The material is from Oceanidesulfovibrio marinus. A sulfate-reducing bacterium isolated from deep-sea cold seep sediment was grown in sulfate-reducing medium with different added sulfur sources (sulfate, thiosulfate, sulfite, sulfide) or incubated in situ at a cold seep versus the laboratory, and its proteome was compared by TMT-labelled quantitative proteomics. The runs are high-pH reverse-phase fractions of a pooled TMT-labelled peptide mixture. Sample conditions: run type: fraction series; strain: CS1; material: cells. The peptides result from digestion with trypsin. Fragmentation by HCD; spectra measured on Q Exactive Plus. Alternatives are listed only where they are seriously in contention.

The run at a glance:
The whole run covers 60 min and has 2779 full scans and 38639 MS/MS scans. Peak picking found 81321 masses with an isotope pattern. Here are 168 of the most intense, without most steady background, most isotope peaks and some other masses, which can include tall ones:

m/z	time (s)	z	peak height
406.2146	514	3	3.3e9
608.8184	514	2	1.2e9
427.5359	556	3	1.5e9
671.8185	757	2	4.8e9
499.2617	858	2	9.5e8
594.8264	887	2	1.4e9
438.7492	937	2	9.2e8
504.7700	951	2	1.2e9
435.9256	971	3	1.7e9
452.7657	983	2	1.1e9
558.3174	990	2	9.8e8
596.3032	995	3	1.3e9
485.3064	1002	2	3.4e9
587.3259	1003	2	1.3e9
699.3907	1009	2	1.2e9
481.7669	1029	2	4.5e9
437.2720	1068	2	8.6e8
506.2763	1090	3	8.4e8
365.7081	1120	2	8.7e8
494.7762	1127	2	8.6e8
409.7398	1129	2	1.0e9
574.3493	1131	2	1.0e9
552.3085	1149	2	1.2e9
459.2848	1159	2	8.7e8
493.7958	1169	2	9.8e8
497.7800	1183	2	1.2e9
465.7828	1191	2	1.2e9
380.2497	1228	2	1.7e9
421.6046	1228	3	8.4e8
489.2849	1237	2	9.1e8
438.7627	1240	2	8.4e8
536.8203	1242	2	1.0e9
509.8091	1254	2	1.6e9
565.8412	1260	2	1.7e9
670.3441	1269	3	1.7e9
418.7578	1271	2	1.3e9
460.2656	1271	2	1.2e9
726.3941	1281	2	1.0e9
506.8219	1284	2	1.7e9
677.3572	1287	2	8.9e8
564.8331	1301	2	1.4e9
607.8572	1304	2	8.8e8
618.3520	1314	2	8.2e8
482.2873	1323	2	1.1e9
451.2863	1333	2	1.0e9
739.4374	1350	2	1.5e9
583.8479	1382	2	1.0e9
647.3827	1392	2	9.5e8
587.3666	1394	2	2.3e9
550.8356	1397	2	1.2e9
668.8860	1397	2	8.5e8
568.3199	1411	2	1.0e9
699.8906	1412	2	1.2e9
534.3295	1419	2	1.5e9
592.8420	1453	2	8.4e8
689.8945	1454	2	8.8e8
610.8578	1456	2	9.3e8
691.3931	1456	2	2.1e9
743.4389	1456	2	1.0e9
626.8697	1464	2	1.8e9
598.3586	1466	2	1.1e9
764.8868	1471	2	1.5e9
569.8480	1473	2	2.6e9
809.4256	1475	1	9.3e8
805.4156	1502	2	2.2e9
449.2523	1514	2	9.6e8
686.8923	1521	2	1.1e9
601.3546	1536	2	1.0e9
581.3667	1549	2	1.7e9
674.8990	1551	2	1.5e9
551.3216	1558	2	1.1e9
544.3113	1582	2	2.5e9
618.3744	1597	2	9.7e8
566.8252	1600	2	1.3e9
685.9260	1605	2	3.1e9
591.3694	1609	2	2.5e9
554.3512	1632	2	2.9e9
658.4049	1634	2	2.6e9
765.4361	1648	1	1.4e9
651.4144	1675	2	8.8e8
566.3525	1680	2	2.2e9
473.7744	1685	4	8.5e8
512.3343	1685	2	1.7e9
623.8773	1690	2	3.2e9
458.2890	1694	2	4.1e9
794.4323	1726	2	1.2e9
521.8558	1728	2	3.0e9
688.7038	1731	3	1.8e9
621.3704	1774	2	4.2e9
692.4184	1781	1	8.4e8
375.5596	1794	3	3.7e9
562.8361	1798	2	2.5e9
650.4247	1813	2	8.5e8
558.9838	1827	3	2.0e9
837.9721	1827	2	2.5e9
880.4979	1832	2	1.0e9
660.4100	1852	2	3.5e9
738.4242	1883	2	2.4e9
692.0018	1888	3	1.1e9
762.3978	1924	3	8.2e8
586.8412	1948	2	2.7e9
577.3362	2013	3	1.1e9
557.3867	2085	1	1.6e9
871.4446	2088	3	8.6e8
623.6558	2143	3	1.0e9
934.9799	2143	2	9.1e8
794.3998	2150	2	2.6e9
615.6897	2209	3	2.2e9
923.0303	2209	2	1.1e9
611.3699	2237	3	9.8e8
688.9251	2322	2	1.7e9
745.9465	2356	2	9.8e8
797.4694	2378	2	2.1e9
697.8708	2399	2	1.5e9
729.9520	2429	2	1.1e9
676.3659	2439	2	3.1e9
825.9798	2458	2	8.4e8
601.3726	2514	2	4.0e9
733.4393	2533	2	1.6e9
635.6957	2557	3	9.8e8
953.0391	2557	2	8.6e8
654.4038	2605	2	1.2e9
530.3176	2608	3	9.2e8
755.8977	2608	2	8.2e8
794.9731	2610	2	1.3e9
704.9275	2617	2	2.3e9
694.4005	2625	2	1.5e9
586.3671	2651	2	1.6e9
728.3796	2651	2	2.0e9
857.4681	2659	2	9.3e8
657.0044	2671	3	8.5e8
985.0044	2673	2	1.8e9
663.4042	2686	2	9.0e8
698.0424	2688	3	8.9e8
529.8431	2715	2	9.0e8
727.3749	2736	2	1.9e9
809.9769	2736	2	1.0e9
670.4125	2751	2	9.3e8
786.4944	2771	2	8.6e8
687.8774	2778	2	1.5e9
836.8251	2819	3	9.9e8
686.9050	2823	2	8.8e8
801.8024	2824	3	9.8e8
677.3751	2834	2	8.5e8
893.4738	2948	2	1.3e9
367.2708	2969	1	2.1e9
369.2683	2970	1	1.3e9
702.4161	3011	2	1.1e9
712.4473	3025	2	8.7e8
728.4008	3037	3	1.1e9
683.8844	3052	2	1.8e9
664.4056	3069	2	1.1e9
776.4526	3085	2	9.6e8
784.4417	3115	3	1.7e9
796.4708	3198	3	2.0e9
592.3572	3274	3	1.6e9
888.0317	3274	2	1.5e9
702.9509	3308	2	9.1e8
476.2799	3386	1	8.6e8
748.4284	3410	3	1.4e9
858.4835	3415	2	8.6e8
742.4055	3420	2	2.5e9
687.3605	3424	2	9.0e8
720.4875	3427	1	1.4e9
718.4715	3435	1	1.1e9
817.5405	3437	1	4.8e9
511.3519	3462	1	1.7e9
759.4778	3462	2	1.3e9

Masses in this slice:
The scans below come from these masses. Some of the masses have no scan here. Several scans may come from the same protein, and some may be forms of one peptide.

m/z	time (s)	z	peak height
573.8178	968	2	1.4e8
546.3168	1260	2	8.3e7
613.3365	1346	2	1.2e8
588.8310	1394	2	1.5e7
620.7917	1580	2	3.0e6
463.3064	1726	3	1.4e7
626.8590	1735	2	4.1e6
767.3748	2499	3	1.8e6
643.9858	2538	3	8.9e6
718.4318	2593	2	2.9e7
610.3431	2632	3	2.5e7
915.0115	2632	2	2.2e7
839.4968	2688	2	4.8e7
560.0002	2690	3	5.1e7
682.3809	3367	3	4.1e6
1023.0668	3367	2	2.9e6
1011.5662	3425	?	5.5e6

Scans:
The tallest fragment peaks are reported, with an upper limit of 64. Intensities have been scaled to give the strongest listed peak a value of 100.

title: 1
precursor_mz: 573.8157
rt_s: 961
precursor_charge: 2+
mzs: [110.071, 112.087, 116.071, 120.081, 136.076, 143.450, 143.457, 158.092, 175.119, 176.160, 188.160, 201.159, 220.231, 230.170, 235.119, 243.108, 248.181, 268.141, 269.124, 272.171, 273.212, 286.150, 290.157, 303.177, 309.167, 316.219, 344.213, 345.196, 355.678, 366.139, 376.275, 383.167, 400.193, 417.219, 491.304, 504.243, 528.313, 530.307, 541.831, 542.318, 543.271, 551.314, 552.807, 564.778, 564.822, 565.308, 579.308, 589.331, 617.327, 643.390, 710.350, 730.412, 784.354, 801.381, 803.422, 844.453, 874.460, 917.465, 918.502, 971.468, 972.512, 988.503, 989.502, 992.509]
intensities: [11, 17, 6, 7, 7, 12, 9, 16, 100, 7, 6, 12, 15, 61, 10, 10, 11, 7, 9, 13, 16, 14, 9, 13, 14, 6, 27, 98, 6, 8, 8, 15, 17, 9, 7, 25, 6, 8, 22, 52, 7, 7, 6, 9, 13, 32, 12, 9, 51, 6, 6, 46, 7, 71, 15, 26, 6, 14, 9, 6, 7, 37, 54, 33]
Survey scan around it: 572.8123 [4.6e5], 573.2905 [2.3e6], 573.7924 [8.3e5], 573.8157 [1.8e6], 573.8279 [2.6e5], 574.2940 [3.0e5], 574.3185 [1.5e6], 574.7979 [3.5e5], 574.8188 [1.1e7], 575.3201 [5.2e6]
Candidates, best first:
1. (+229.16)-NC(+57.02)LINQR (confidence 0.99)
Interpreted peaks: 112.087: immonium R-NH3 | 158.092: y1-NH3 | 175.119: y1 | 230.170: intact tag | 286.150: y2-NH3 | 303.177: y2 | 316.219: a1 | 344.213: b1 | 400.193: y3-NH3 | 417.219: y3 | 504.243: b2 | 530.307: y4 | 589.331: a3 | 617.327: b3 | 643.390: y5 | 730.412: b4 | 803.422: y6 | 844.453: b5 | 972.512: b6

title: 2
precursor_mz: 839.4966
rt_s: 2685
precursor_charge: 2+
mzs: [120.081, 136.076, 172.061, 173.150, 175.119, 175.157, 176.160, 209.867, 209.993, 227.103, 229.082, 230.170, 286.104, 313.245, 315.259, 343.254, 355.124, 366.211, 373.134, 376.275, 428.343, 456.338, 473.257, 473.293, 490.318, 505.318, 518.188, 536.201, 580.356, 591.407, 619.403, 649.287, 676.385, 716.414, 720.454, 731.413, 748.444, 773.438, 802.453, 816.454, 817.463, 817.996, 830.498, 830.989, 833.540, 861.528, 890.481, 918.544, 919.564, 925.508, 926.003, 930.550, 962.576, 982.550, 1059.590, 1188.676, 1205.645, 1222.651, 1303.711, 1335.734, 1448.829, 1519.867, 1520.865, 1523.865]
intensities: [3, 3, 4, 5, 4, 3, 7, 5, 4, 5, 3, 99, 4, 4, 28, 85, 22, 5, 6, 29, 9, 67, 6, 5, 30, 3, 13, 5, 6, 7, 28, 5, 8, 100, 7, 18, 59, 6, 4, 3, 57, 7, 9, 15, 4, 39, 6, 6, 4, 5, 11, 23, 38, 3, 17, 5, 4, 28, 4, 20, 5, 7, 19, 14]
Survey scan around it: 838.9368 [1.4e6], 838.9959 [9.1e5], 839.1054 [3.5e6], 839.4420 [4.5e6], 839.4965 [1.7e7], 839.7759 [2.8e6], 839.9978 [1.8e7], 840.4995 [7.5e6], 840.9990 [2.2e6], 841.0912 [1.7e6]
Candidates, best first:
1. (+229.16)-LLYEITPENK(+229.16) (confidence 0.99)
Interpreted peaks: 136.076: immonium Y | 227.103: int. PE | 230.170: intact tag | 315.259: a1 | 343.254: b1 | 376.275: y1 | 428.343: a2 | 456.338: b2 | 473.293: y2-NH3 | 490.318: y2 | 591.407: a3 | 619.403: b3 | 716.414: y4 | 720.454: a4 | 748.444: b4 | 817.463: y5 | 830.989: precursor-NH3++ | 861.528: b5 | 930.550: y6 | 962.576: b6 | 1059.590: y7 | 1188.676: b8 | 1222.651: y8 | 1335.734: y9

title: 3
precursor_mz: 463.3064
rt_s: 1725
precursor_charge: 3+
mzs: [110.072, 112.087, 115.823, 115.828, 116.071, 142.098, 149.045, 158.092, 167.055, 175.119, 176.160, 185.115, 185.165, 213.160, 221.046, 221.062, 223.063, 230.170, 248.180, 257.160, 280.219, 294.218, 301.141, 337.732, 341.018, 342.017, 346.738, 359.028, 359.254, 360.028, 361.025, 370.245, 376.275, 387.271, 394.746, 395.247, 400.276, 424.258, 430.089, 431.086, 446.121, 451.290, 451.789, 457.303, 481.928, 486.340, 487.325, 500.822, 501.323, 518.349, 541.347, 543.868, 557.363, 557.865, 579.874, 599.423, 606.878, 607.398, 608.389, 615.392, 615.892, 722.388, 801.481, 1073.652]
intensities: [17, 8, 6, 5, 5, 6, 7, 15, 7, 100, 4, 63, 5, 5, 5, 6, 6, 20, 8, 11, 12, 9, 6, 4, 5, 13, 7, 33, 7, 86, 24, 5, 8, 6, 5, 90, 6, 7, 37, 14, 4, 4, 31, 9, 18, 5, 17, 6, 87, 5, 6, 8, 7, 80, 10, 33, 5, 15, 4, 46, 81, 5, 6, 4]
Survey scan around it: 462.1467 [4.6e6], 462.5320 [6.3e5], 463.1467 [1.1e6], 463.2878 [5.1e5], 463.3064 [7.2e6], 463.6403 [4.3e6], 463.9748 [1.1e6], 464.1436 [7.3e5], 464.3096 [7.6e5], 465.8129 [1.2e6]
Candidates, best first:
1. (+229.16)-K(+229.16)SDLVLVR (confidence 0.99)
Interpreted peaks: 112.087: immonium R-NH3 | 158.092: y1-NH3 | 175.119: y1 | 185.165: int. LV-CO | 213.160: int. LV | 230.170: intact tag | 257.160: y2-NH3 | 294.218: b1++ | 337.732: b2++ | 370.245: y3-NH3 | 387.271: y3 | 395.247: b3++ | 451.789: b4++ | 457.303: precursor-H2O+++ | 486.340: y4 | 501.323: b5++ | 557.865: b6++ | 599.423: y5 | 607.398: b7++ | 801.481: y7

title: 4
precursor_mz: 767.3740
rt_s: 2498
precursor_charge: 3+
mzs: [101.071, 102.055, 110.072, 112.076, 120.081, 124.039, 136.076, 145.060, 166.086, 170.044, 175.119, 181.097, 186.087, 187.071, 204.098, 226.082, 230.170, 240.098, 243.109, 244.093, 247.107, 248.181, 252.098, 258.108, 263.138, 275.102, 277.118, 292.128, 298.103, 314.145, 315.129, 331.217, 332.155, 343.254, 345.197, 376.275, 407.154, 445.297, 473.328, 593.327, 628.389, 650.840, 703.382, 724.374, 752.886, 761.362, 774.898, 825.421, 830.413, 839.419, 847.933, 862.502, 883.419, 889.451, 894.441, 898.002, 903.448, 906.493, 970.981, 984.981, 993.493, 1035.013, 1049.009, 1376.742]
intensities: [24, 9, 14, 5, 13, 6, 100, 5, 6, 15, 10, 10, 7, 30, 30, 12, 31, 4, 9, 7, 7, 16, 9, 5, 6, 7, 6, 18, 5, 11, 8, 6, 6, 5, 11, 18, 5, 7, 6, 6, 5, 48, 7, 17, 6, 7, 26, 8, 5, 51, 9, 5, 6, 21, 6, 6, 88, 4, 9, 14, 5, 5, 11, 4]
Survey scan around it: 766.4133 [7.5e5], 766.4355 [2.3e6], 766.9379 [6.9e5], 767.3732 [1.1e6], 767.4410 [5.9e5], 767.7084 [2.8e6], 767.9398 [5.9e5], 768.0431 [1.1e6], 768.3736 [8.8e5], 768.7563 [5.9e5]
Candidates, best first:
1. (+229.16)-DFLTRPPEDFTEQYQNA (confidence 0.99)
Interpreted peaks: 101.071: immonium Q | 102.055: immonium E | 120.081: immonium F | 136.076: immonium Y | 186.087: y2-H2O | 187.071: y2-NH3 | 204.098: y2 | 230.170: intact tag | 240.098: int. EQ-H2O | 243.109: int. QN | 258.108: int. EQ | 292.128: int. QY | 314.145: y3-H2O | 315.129: y3-NH3 | 332.155: y3 | 345.197: b1 | 593.327: b8++ | 650.840: b9++ | 724.374: b10++ | 761.362: precursor-H2O+++ | 774.898: b11++ | 830.413: b12-H2O++ | 839.419: b12++ | 862.502: b5 | 894.441: b13-H2O++ | 903.448: b13++ | 984.981: b14++ | 1049.009: b15++

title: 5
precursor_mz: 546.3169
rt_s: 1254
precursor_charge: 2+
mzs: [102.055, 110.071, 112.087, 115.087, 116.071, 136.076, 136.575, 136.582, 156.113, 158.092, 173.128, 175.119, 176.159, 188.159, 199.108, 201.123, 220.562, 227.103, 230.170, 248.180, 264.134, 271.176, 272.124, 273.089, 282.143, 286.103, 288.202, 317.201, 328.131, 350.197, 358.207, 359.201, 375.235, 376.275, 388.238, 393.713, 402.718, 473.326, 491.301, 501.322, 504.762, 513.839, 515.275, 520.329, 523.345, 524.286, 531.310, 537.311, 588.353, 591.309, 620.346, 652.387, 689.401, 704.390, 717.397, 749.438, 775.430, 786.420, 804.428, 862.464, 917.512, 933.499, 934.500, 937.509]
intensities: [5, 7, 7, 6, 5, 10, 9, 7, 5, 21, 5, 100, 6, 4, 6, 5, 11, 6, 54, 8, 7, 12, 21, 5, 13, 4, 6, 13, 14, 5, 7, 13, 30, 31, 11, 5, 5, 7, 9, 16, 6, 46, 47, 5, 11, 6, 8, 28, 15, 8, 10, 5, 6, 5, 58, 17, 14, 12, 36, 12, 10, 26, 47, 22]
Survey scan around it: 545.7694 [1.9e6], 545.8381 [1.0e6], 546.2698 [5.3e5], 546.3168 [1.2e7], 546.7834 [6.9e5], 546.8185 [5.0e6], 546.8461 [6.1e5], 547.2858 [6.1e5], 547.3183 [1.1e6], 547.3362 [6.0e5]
Candidates, best first:
1. (+229.16)-SALSESLR (confidence 0.99)
Interpreted peaks: 102.055: immonium E | 112.087: immonium R-NH3 | 158.092: y1-NH3 | 173.128: int. LS-CO | 175.119: y1 | 201.123: int. LS | 230.170: intact tag | 271.176: y2-NH3 | 288.202: y2 | 317.201: b1 | 358.207: y3-NH3 | 375.235: y3 | 388.238: b2 | 473.326: a3 | 501.322: b3 | 537.311: precursor-H2O++ | 588.353: b4 | 591.309: y5 | 689.401: a5 | 704.390: y6 | 717.397: b5 | 775.430: y7 | 786.420: b6-H2O | 804.428: b6 | 917.512: b7

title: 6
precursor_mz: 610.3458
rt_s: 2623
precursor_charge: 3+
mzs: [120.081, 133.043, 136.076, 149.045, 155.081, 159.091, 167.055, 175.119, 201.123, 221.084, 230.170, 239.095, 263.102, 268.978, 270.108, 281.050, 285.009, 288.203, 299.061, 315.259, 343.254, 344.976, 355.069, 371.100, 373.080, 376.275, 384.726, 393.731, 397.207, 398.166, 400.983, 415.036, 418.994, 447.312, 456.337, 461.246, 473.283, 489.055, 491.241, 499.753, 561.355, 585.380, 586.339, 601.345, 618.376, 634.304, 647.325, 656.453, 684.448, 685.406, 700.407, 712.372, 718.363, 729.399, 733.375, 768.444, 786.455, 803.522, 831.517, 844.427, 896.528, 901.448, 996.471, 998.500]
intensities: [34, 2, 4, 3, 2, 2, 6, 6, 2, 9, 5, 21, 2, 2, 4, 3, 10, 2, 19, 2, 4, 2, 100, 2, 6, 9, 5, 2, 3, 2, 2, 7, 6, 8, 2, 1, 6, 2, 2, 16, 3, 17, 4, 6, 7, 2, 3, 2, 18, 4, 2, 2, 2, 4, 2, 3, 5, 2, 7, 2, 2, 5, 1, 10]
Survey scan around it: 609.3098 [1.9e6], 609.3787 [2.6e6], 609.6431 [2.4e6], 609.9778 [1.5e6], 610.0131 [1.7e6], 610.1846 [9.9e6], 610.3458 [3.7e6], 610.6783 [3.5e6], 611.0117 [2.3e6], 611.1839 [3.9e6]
Candidates, best first:
1. (+229.16)-IIEVFPGDQQGQIR (confidence 0.99)
Interpreted peaks: 120.081: immonium F | 175.119: y1 | 230.170: intact tag | 270.108: int. PGD | 288.203: y2 | 315.259: a1 | 343.254: b1 | 398.166: int. PGDQ | 456.337: b2 | 473.283: y4 | 491.241: y9-NH3++ | 499.753: y9++ | 585.380: b3 | 601.345: y5 | 656.453: a4 | 684.448: b4 | 712.372: y6-NH3 | 729.399: y6 | 803.522: a5 | 831.517: b5 | 844.427: y7 | 901.448: y8 | 998.500: y9
Probably mixed in: (+229.16)-M(+15.99)QEVFDLAWQTGR, charge 3, m/z 609.31; its peaks: 461.246: y4 | 634.304: b3 | 647.325: y5 | 718.363: y6 | 733.375: b4

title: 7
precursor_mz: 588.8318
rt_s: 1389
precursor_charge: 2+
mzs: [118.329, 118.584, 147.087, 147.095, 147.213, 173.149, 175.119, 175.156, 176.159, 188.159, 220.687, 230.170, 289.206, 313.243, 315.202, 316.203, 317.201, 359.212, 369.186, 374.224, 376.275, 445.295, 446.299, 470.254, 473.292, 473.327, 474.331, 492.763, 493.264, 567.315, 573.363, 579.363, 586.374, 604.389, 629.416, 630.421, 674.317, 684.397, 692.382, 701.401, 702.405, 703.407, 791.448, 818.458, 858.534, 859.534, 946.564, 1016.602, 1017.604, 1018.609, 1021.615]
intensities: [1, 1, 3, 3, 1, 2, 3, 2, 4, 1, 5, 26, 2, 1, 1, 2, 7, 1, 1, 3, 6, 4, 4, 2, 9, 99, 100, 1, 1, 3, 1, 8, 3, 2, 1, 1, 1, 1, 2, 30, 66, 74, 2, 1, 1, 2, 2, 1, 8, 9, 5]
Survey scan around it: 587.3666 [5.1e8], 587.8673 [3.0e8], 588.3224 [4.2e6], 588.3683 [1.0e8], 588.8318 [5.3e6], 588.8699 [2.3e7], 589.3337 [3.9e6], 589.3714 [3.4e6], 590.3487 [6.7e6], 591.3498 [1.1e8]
Candidates, best first:
1. (+229.16)-ELGYVPNR (confidence 0.90)
Interpreted peaks: 175.119: y1 | 230.170: intact tag | 359.212: b1 | 369.186: y3-NH3 | 692.382: b4 | 791.448: b5 | 818.458: y7

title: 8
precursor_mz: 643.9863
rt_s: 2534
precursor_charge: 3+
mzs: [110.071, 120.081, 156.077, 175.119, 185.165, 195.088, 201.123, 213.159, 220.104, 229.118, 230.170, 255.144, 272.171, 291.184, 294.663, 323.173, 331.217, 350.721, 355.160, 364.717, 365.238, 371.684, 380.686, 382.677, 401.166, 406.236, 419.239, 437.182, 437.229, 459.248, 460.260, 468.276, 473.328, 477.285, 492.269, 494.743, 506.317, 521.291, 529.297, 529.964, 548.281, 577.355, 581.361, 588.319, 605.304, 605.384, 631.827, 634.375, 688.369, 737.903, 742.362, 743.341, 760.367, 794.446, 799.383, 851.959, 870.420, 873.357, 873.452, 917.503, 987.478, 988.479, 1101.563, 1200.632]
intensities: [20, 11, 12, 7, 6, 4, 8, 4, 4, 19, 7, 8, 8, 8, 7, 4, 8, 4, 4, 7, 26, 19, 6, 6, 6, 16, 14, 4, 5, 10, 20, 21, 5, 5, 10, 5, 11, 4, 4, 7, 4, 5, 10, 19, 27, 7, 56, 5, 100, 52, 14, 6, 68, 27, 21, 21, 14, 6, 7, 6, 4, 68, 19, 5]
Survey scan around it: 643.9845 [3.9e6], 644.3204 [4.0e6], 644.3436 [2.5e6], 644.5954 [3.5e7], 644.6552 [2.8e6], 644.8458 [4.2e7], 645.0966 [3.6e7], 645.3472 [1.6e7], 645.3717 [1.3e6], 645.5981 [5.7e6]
Candidates, best first:
1. (+229.16)-THLFTIDPEQMTMH (confidence 0.45)
Interpreted peaks: 110.071: immonium H | 120.081: immonium F | 156.077: y1 | 230.170: intact tag | 291.184: b3++ | 331.217: b1 | 364.717: b4++ | 406.236: b5-H2O++ | 437.182: y7++ | 468.276: b2 | 529.297: b7++ | 581.361: b3 | 873.357: y7

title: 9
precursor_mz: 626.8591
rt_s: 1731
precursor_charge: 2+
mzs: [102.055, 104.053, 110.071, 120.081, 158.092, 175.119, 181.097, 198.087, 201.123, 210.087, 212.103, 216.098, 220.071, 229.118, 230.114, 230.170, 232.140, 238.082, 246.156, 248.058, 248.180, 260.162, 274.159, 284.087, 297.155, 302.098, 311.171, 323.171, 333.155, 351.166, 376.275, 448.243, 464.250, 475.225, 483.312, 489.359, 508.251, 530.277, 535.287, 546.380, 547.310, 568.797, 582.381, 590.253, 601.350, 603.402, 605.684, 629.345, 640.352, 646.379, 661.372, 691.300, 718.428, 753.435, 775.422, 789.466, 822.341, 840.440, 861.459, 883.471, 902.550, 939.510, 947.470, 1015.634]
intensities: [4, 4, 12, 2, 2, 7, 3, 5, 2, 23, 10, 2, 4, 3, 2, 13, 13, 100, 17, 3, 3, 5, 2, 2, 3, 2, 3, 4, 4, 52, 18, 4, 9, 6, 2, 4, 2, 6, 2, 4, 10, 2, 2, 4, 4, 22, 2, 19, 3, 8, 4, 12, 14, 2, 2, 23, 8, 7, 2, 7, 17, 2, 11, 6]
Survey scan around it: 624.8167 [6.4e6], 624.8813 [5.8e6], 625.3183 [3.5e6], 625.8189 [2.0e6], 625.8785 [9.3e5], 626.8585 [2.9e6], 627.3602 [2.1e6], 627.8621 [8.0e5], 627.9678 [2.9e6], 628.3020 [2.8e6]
Candidates, best first: none found

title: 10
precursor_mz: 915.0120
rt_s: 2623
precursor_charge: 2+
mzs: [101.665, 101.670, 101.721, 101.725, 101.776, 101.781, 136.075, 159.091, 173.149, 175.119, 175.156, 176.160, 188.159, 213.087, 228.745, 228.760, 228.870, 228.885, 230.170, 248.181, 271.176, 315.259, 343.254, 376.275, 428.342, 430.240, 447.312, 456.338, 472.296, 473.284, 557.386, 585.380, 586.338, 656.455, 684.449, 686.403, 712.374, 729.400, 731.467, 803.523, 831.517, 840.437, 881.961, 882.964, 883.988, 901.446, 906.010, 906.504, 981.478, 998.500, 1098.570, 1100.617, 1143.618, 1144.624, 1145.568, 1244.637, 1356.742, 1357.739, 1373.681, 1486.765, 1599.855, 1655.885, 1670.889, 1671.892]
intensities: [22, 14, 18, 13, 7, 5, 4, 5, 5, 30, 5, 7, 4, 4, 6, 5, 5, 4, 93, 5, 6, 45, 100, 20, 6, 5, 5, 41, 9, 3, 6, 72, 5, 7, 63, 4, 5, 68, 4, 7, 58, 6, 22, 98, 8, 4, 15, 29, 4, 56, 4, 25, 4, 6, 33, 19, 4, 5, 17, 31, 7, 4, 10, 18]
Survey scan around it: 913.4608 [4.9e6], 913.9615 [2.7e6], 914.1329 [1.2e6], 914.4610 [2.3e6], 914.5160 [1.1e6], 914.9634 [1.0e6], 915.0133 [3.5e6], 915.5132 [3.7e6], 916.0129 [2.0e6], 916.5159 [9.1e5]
Same neutral mass as scan 6, in a different charge state and at about the same time. Shared peaks include that scan's b3, b4, b5, y1, y4, y6, y8 and y9.
Candidates, best first:
1. (+229.16)-IIEVFPGDQQGQIR (confidence 0.99)
Interpreted peaks: 175.119: y1 | 230.170: intact tag | 271.176: y2-NH3 | 315.259: a1 | 343.254: b1 | 428.342: a2 | 456.338: b2 | 473.284: y4 | 557.386: a3 | 585.380: b3 | 656.455: a4 | 684.449: b4 | 712.374: y6-NH3 | 729.400: y6 | 803.523: a5 | 831.517: b5 | 901.446: y8 | 906.010: precursor-H2O++ | 906.504: precursor-NH3++ | 981.478: y9-NH3 | 998.500: y9 | 1100.617: b8 | 1145.568: y10 | 1244.637: y11 | 1356.742: b10 | 1357.739: b10 isotope | 1373.681: y12 | 1486.765: y13

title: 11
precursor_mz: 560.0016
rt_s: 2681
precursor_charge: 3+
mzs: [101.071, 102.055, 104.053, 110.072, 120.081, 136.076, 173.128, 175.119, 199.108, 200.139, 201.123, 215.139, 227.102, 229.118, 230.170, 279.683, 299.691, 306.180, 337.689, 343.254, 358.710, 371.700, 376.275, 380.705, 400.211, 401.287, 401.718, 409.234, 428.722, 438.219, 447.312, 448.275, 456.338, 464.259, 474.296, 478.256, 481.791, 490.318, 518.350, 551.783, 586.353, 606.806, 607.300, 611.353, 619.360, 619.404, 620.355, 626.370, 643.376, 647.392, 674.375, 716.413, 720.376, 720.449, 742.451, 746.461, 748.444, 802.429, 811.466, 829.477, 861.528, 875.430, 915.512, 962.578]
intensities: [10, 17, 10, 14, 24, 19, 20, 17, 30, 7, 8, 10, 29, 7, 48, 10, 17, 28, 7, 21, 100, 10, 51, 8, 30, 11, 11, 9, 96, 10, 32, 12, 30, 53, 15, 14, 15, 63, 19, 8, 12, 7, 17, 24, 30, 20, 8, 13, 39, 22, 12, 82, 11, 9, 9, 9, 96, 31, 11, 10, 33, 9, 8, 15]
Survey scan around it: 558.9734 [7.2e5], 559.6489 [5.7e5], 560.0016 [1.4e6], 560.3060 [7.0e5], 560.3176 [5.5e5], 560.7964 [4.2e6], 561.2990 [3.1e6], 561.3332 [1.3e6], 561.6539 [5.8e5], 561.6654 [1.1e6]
The same neutral mass as scan 2, in a different charge state and at about the same time. Recurring here: scan 2's b2, b3, b4, b5, b6, y1, y2 and y4.
Candidates, best first:
1. (+229.16)-LLYEITPENK(+229.16) (confidence 0.99)
Interpreted peaks: 102.055: immonium E | 136.076: immonium Y | 230.170: intact tag | 343.254: b1 | 358.710: y4++ | 376.275: y1 | 409.234: y5++ | 456.338: b2 | 490.318: y2 | 619.360: y3 | 619.404: b3 | 716.413: y4 | 720.449: a4 | 748.444: b4 | 861.528: b5 | 962.578: b6

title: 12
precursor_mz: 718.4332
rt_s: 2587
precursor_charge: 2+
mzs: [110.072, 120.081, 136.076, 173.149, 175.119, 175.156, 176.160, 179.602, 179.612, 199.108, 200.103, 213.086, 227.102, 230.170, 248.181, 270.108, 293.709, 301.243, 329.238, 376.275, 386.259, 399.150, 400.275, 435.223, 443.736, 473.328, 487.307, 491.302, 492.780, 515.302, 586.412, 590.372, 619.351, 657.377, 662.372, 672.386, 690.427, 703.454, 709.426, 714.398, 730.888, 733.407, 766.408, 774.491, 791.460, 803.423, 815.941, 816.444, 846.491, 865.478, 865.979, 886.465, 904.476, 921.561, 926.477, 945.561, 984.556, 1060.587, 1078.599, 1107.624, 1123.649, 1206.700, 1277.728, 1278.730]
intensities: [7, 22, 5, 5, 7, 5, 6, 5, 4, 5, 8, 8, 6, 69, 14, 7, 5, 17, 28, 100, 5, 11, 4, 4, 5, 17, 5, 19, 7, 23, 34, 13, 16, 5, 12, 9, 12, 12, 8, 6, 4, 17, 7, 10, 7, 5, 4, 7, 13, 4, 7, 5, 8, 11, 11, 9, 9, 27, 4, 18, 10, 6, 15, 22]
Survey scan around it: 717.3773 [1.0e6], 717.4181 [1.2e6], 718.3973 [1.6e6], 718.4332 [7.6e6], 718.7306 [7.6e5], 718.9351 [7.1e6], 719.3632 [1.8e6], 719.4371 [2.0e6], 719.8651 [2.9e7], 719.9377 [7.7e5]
Candidates, best first:
1. (+229.16)-VGEFALVDK(+229.16) (confidence 0.99)
Interpreted peaks: 120.081: immonium F | 230.170: intact tag | 301.243: a1 | 329.238: b1 | 376.275: y1 | 386.259: b2 | 487.307: a3 | 491.302: y2 | 515.302: b3 | 590.372: y3 | 662.372: b4 | 703.454: y4 | 709.426: precursor-H2O++ | 733.407: b5 | 774.491: y5 | 846.491: b6 | 921.561: y6 | 945.561: b7 | 1060.587: b8 | 1107.624: y8

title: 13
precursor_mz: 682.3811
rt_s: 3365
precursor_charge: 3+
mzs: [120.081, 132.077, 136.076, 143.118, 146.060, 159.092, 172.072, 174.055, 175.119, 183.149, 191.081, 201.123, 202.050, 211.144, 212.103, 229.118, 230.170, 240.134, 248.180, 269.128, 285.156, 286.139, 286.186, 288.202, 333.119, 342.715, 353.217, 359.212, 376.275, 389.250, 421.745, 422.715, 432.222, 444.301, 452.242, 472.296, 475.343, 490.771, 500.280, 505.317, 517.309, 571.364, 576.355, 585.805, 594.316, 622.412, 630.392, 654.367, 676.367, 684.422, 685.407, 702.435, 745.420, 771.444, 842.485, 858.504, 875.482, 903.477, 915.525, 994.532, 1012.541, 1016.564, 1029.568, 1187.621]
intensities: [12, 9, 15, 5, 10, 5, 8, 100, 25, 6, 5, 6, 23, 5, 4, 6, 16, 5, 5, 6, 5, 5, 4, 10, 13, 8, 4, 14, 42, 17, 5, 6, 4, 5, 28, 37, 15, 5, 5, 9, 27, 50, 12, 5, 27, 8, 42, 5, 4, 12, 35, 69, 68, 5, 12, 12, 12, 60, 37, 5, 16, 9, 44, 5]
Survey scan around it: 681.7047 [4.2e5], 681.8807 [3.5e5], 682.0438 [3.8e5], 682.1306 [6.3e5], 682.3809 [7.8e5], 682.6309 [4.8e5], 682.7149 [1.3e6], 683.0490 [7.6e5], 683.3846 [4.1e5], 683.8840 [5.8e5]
Candidates, best first:
1. (+229.16)-EIVNW(+31.99)LNGLDIQTLR (confidence 0.90)
Interpreted peaks: 159.092: immonium W | 172.072: int. NG | 175.119: y1 | 201.123: int. LD-CO | 229.118: int. LD | 230.170: intact tag | 285.156: int. LNG | 286.139: int. GLD | 288.202: y2 | 333.119: int. NW(+31.99) | 359.212: b1 | 389.250: y3 | 444.301: a2 | 472.296: b2 | 500.280: y4-NH3 | 517.309: y4 | 571.364: b3 | 630.392: y5 | 685.407: b4 | 745.420: y6 | 858.504: y7 | 875.482: a5 | 903.477: b5 | 915.525: y8 | 1012.541: y9-NH3 | 1016.564: b6 | 1029.568: y9 | 1187.621: b8

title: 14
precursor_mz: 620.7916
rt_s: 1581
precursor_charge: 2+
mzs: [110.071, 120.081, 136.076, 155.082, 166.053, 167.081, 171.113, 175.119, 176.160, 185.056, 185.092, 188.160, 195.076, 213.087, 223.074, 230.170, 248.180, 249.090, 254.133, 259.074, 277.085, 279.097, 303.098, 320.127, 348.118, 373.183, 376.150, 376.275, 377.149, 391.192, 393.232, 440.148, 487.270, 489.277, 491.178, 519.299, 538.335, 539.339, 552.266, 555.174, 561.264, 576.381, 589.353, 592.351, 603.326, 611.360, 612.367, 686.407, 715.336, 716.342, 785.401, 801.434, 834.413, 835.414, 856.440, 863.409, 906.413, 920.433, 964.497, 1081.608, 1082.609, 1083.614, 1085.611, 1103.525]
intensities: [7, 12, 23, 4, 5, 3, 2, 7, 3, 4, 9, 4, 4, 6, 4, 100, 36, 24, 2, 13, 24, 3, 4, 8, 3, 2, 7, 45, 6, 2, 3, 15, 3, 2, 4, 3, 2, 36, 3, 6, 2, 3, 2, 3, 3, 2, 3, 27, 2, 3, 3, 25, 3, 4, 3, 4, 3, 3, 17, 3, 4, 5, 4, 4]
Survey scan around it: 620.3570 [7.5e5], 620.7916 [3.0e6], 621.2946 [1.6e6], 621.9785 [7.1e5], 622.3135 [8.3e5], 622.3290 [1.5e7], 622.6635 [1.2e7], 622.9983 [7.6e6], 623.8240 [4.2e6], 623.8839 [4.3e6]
Candidates, best first:
1. M(+15.99)EYDFYK(+229.16) (confidence 0.99)
Interpreted peaks: 120.081: immonium F | 136.076: immonium Y | 213.087: b2-CH4SO | 230.170: intact tag | 249.090: a2 | 259.074: b2-H2O | 277.085: b2 | 279.097: int. YD | 376.150: b3-CH4SO | 376.275: y1 | 440.148: b3 | 491.178: b4-CH4SO | 539.339: y2 | 555.174: b4 | 686.407: y3 | 801.434: y4 | 964.497: y5

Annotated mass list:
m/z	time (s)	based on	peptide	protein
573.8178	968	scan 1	(+229.16)-NC(+57.02)LINQR	Type IV pili twitching motility protein PilT (A0A6P1ZDP4)
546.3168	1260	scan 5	(+229.16)-SALSESLR	Type IV pili twitching motility protein PilT (A0A6P1ZDP4)
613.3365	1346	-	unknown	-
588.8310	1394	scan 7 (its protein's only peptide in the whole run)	(+229.16)-ELGYVPNR	LacI family DNA-binding transcriptional regulator (A0ABX6NDW7) (rests on one peptide)
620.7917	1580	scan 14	M(+15.99)EYDFYK(+229.16)	Aminopeptidase (A0A6P1ZL25)
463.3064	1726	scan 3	(+229.16)-K(+229.16)SDLVLVR	Aminopeptidase (A0A6P1ZL25)
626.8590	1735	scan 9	unknown	-
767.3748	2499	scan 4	(+229.16)-DFLTRPPEDFTEQYQNA	Type IV pili twitching motility protein PilT (A0A6P1ZDP4)
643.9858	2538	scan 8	(+229.16)-THLFTIDPEQMTMH (only a guess)	Aminopeptidase (A0A6P1ZL25), if the peptide is right
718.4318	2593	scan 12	(+229.16)-VGEFALVDK(+229.16)	Aminopeptidase (A0A6P1ZL25)
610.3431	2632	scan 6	(+229.16)-IIEVFPGDQQGQIR	Type IV pili twitching motility protein PilT (A0A6P1ZDP4)
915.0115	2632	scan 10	(+229.16)-IIEVFPGDQQGQIR	Type IV pili twitching motility protein PilT (A0A6P1ZDP4)
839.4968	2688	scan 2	(+229.16)-LLYEITPENK(+229.16)	Type IV pili twitching motility protein PilT (A0A6P1ZDP4)
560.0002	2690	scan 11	(+229.16)-LLYEITPENK(+229.16)	Type IV pili twitching motility protein PilT (A0A6P1ZDP4)
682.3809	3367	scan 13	(+229.16)-EIVNW(+31.99)LNGLDIQTLR	Aminopeptidase (A0A6P1ZL25)
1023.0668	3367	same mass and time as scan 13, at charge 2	(+229.16)-EIVNW(+31.99)LNGLDIQTLR	Aminopeptidase (A0A6P1ZL25)
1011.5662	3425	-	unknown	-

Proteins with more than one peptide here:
- Scans 1, 2, 4, 5, 6, 10 and 11: 5 peptides of Type IV pili twitching motility protein PilT (DQK91_14975, A0A6P1ZDP4). These scans cover residues 51-60, 171-177, 241-262 and 348-364 of its 364 residues.
- Scans 3, 12, 13 and 14: 4 peptides of Aminopeptidase (DQK91_10095, A0A6P1ZL25). These scans cover residues 28-35, 68-74, 192-206 and 300-308 of its 399 residues. Scan 8 may belong here too.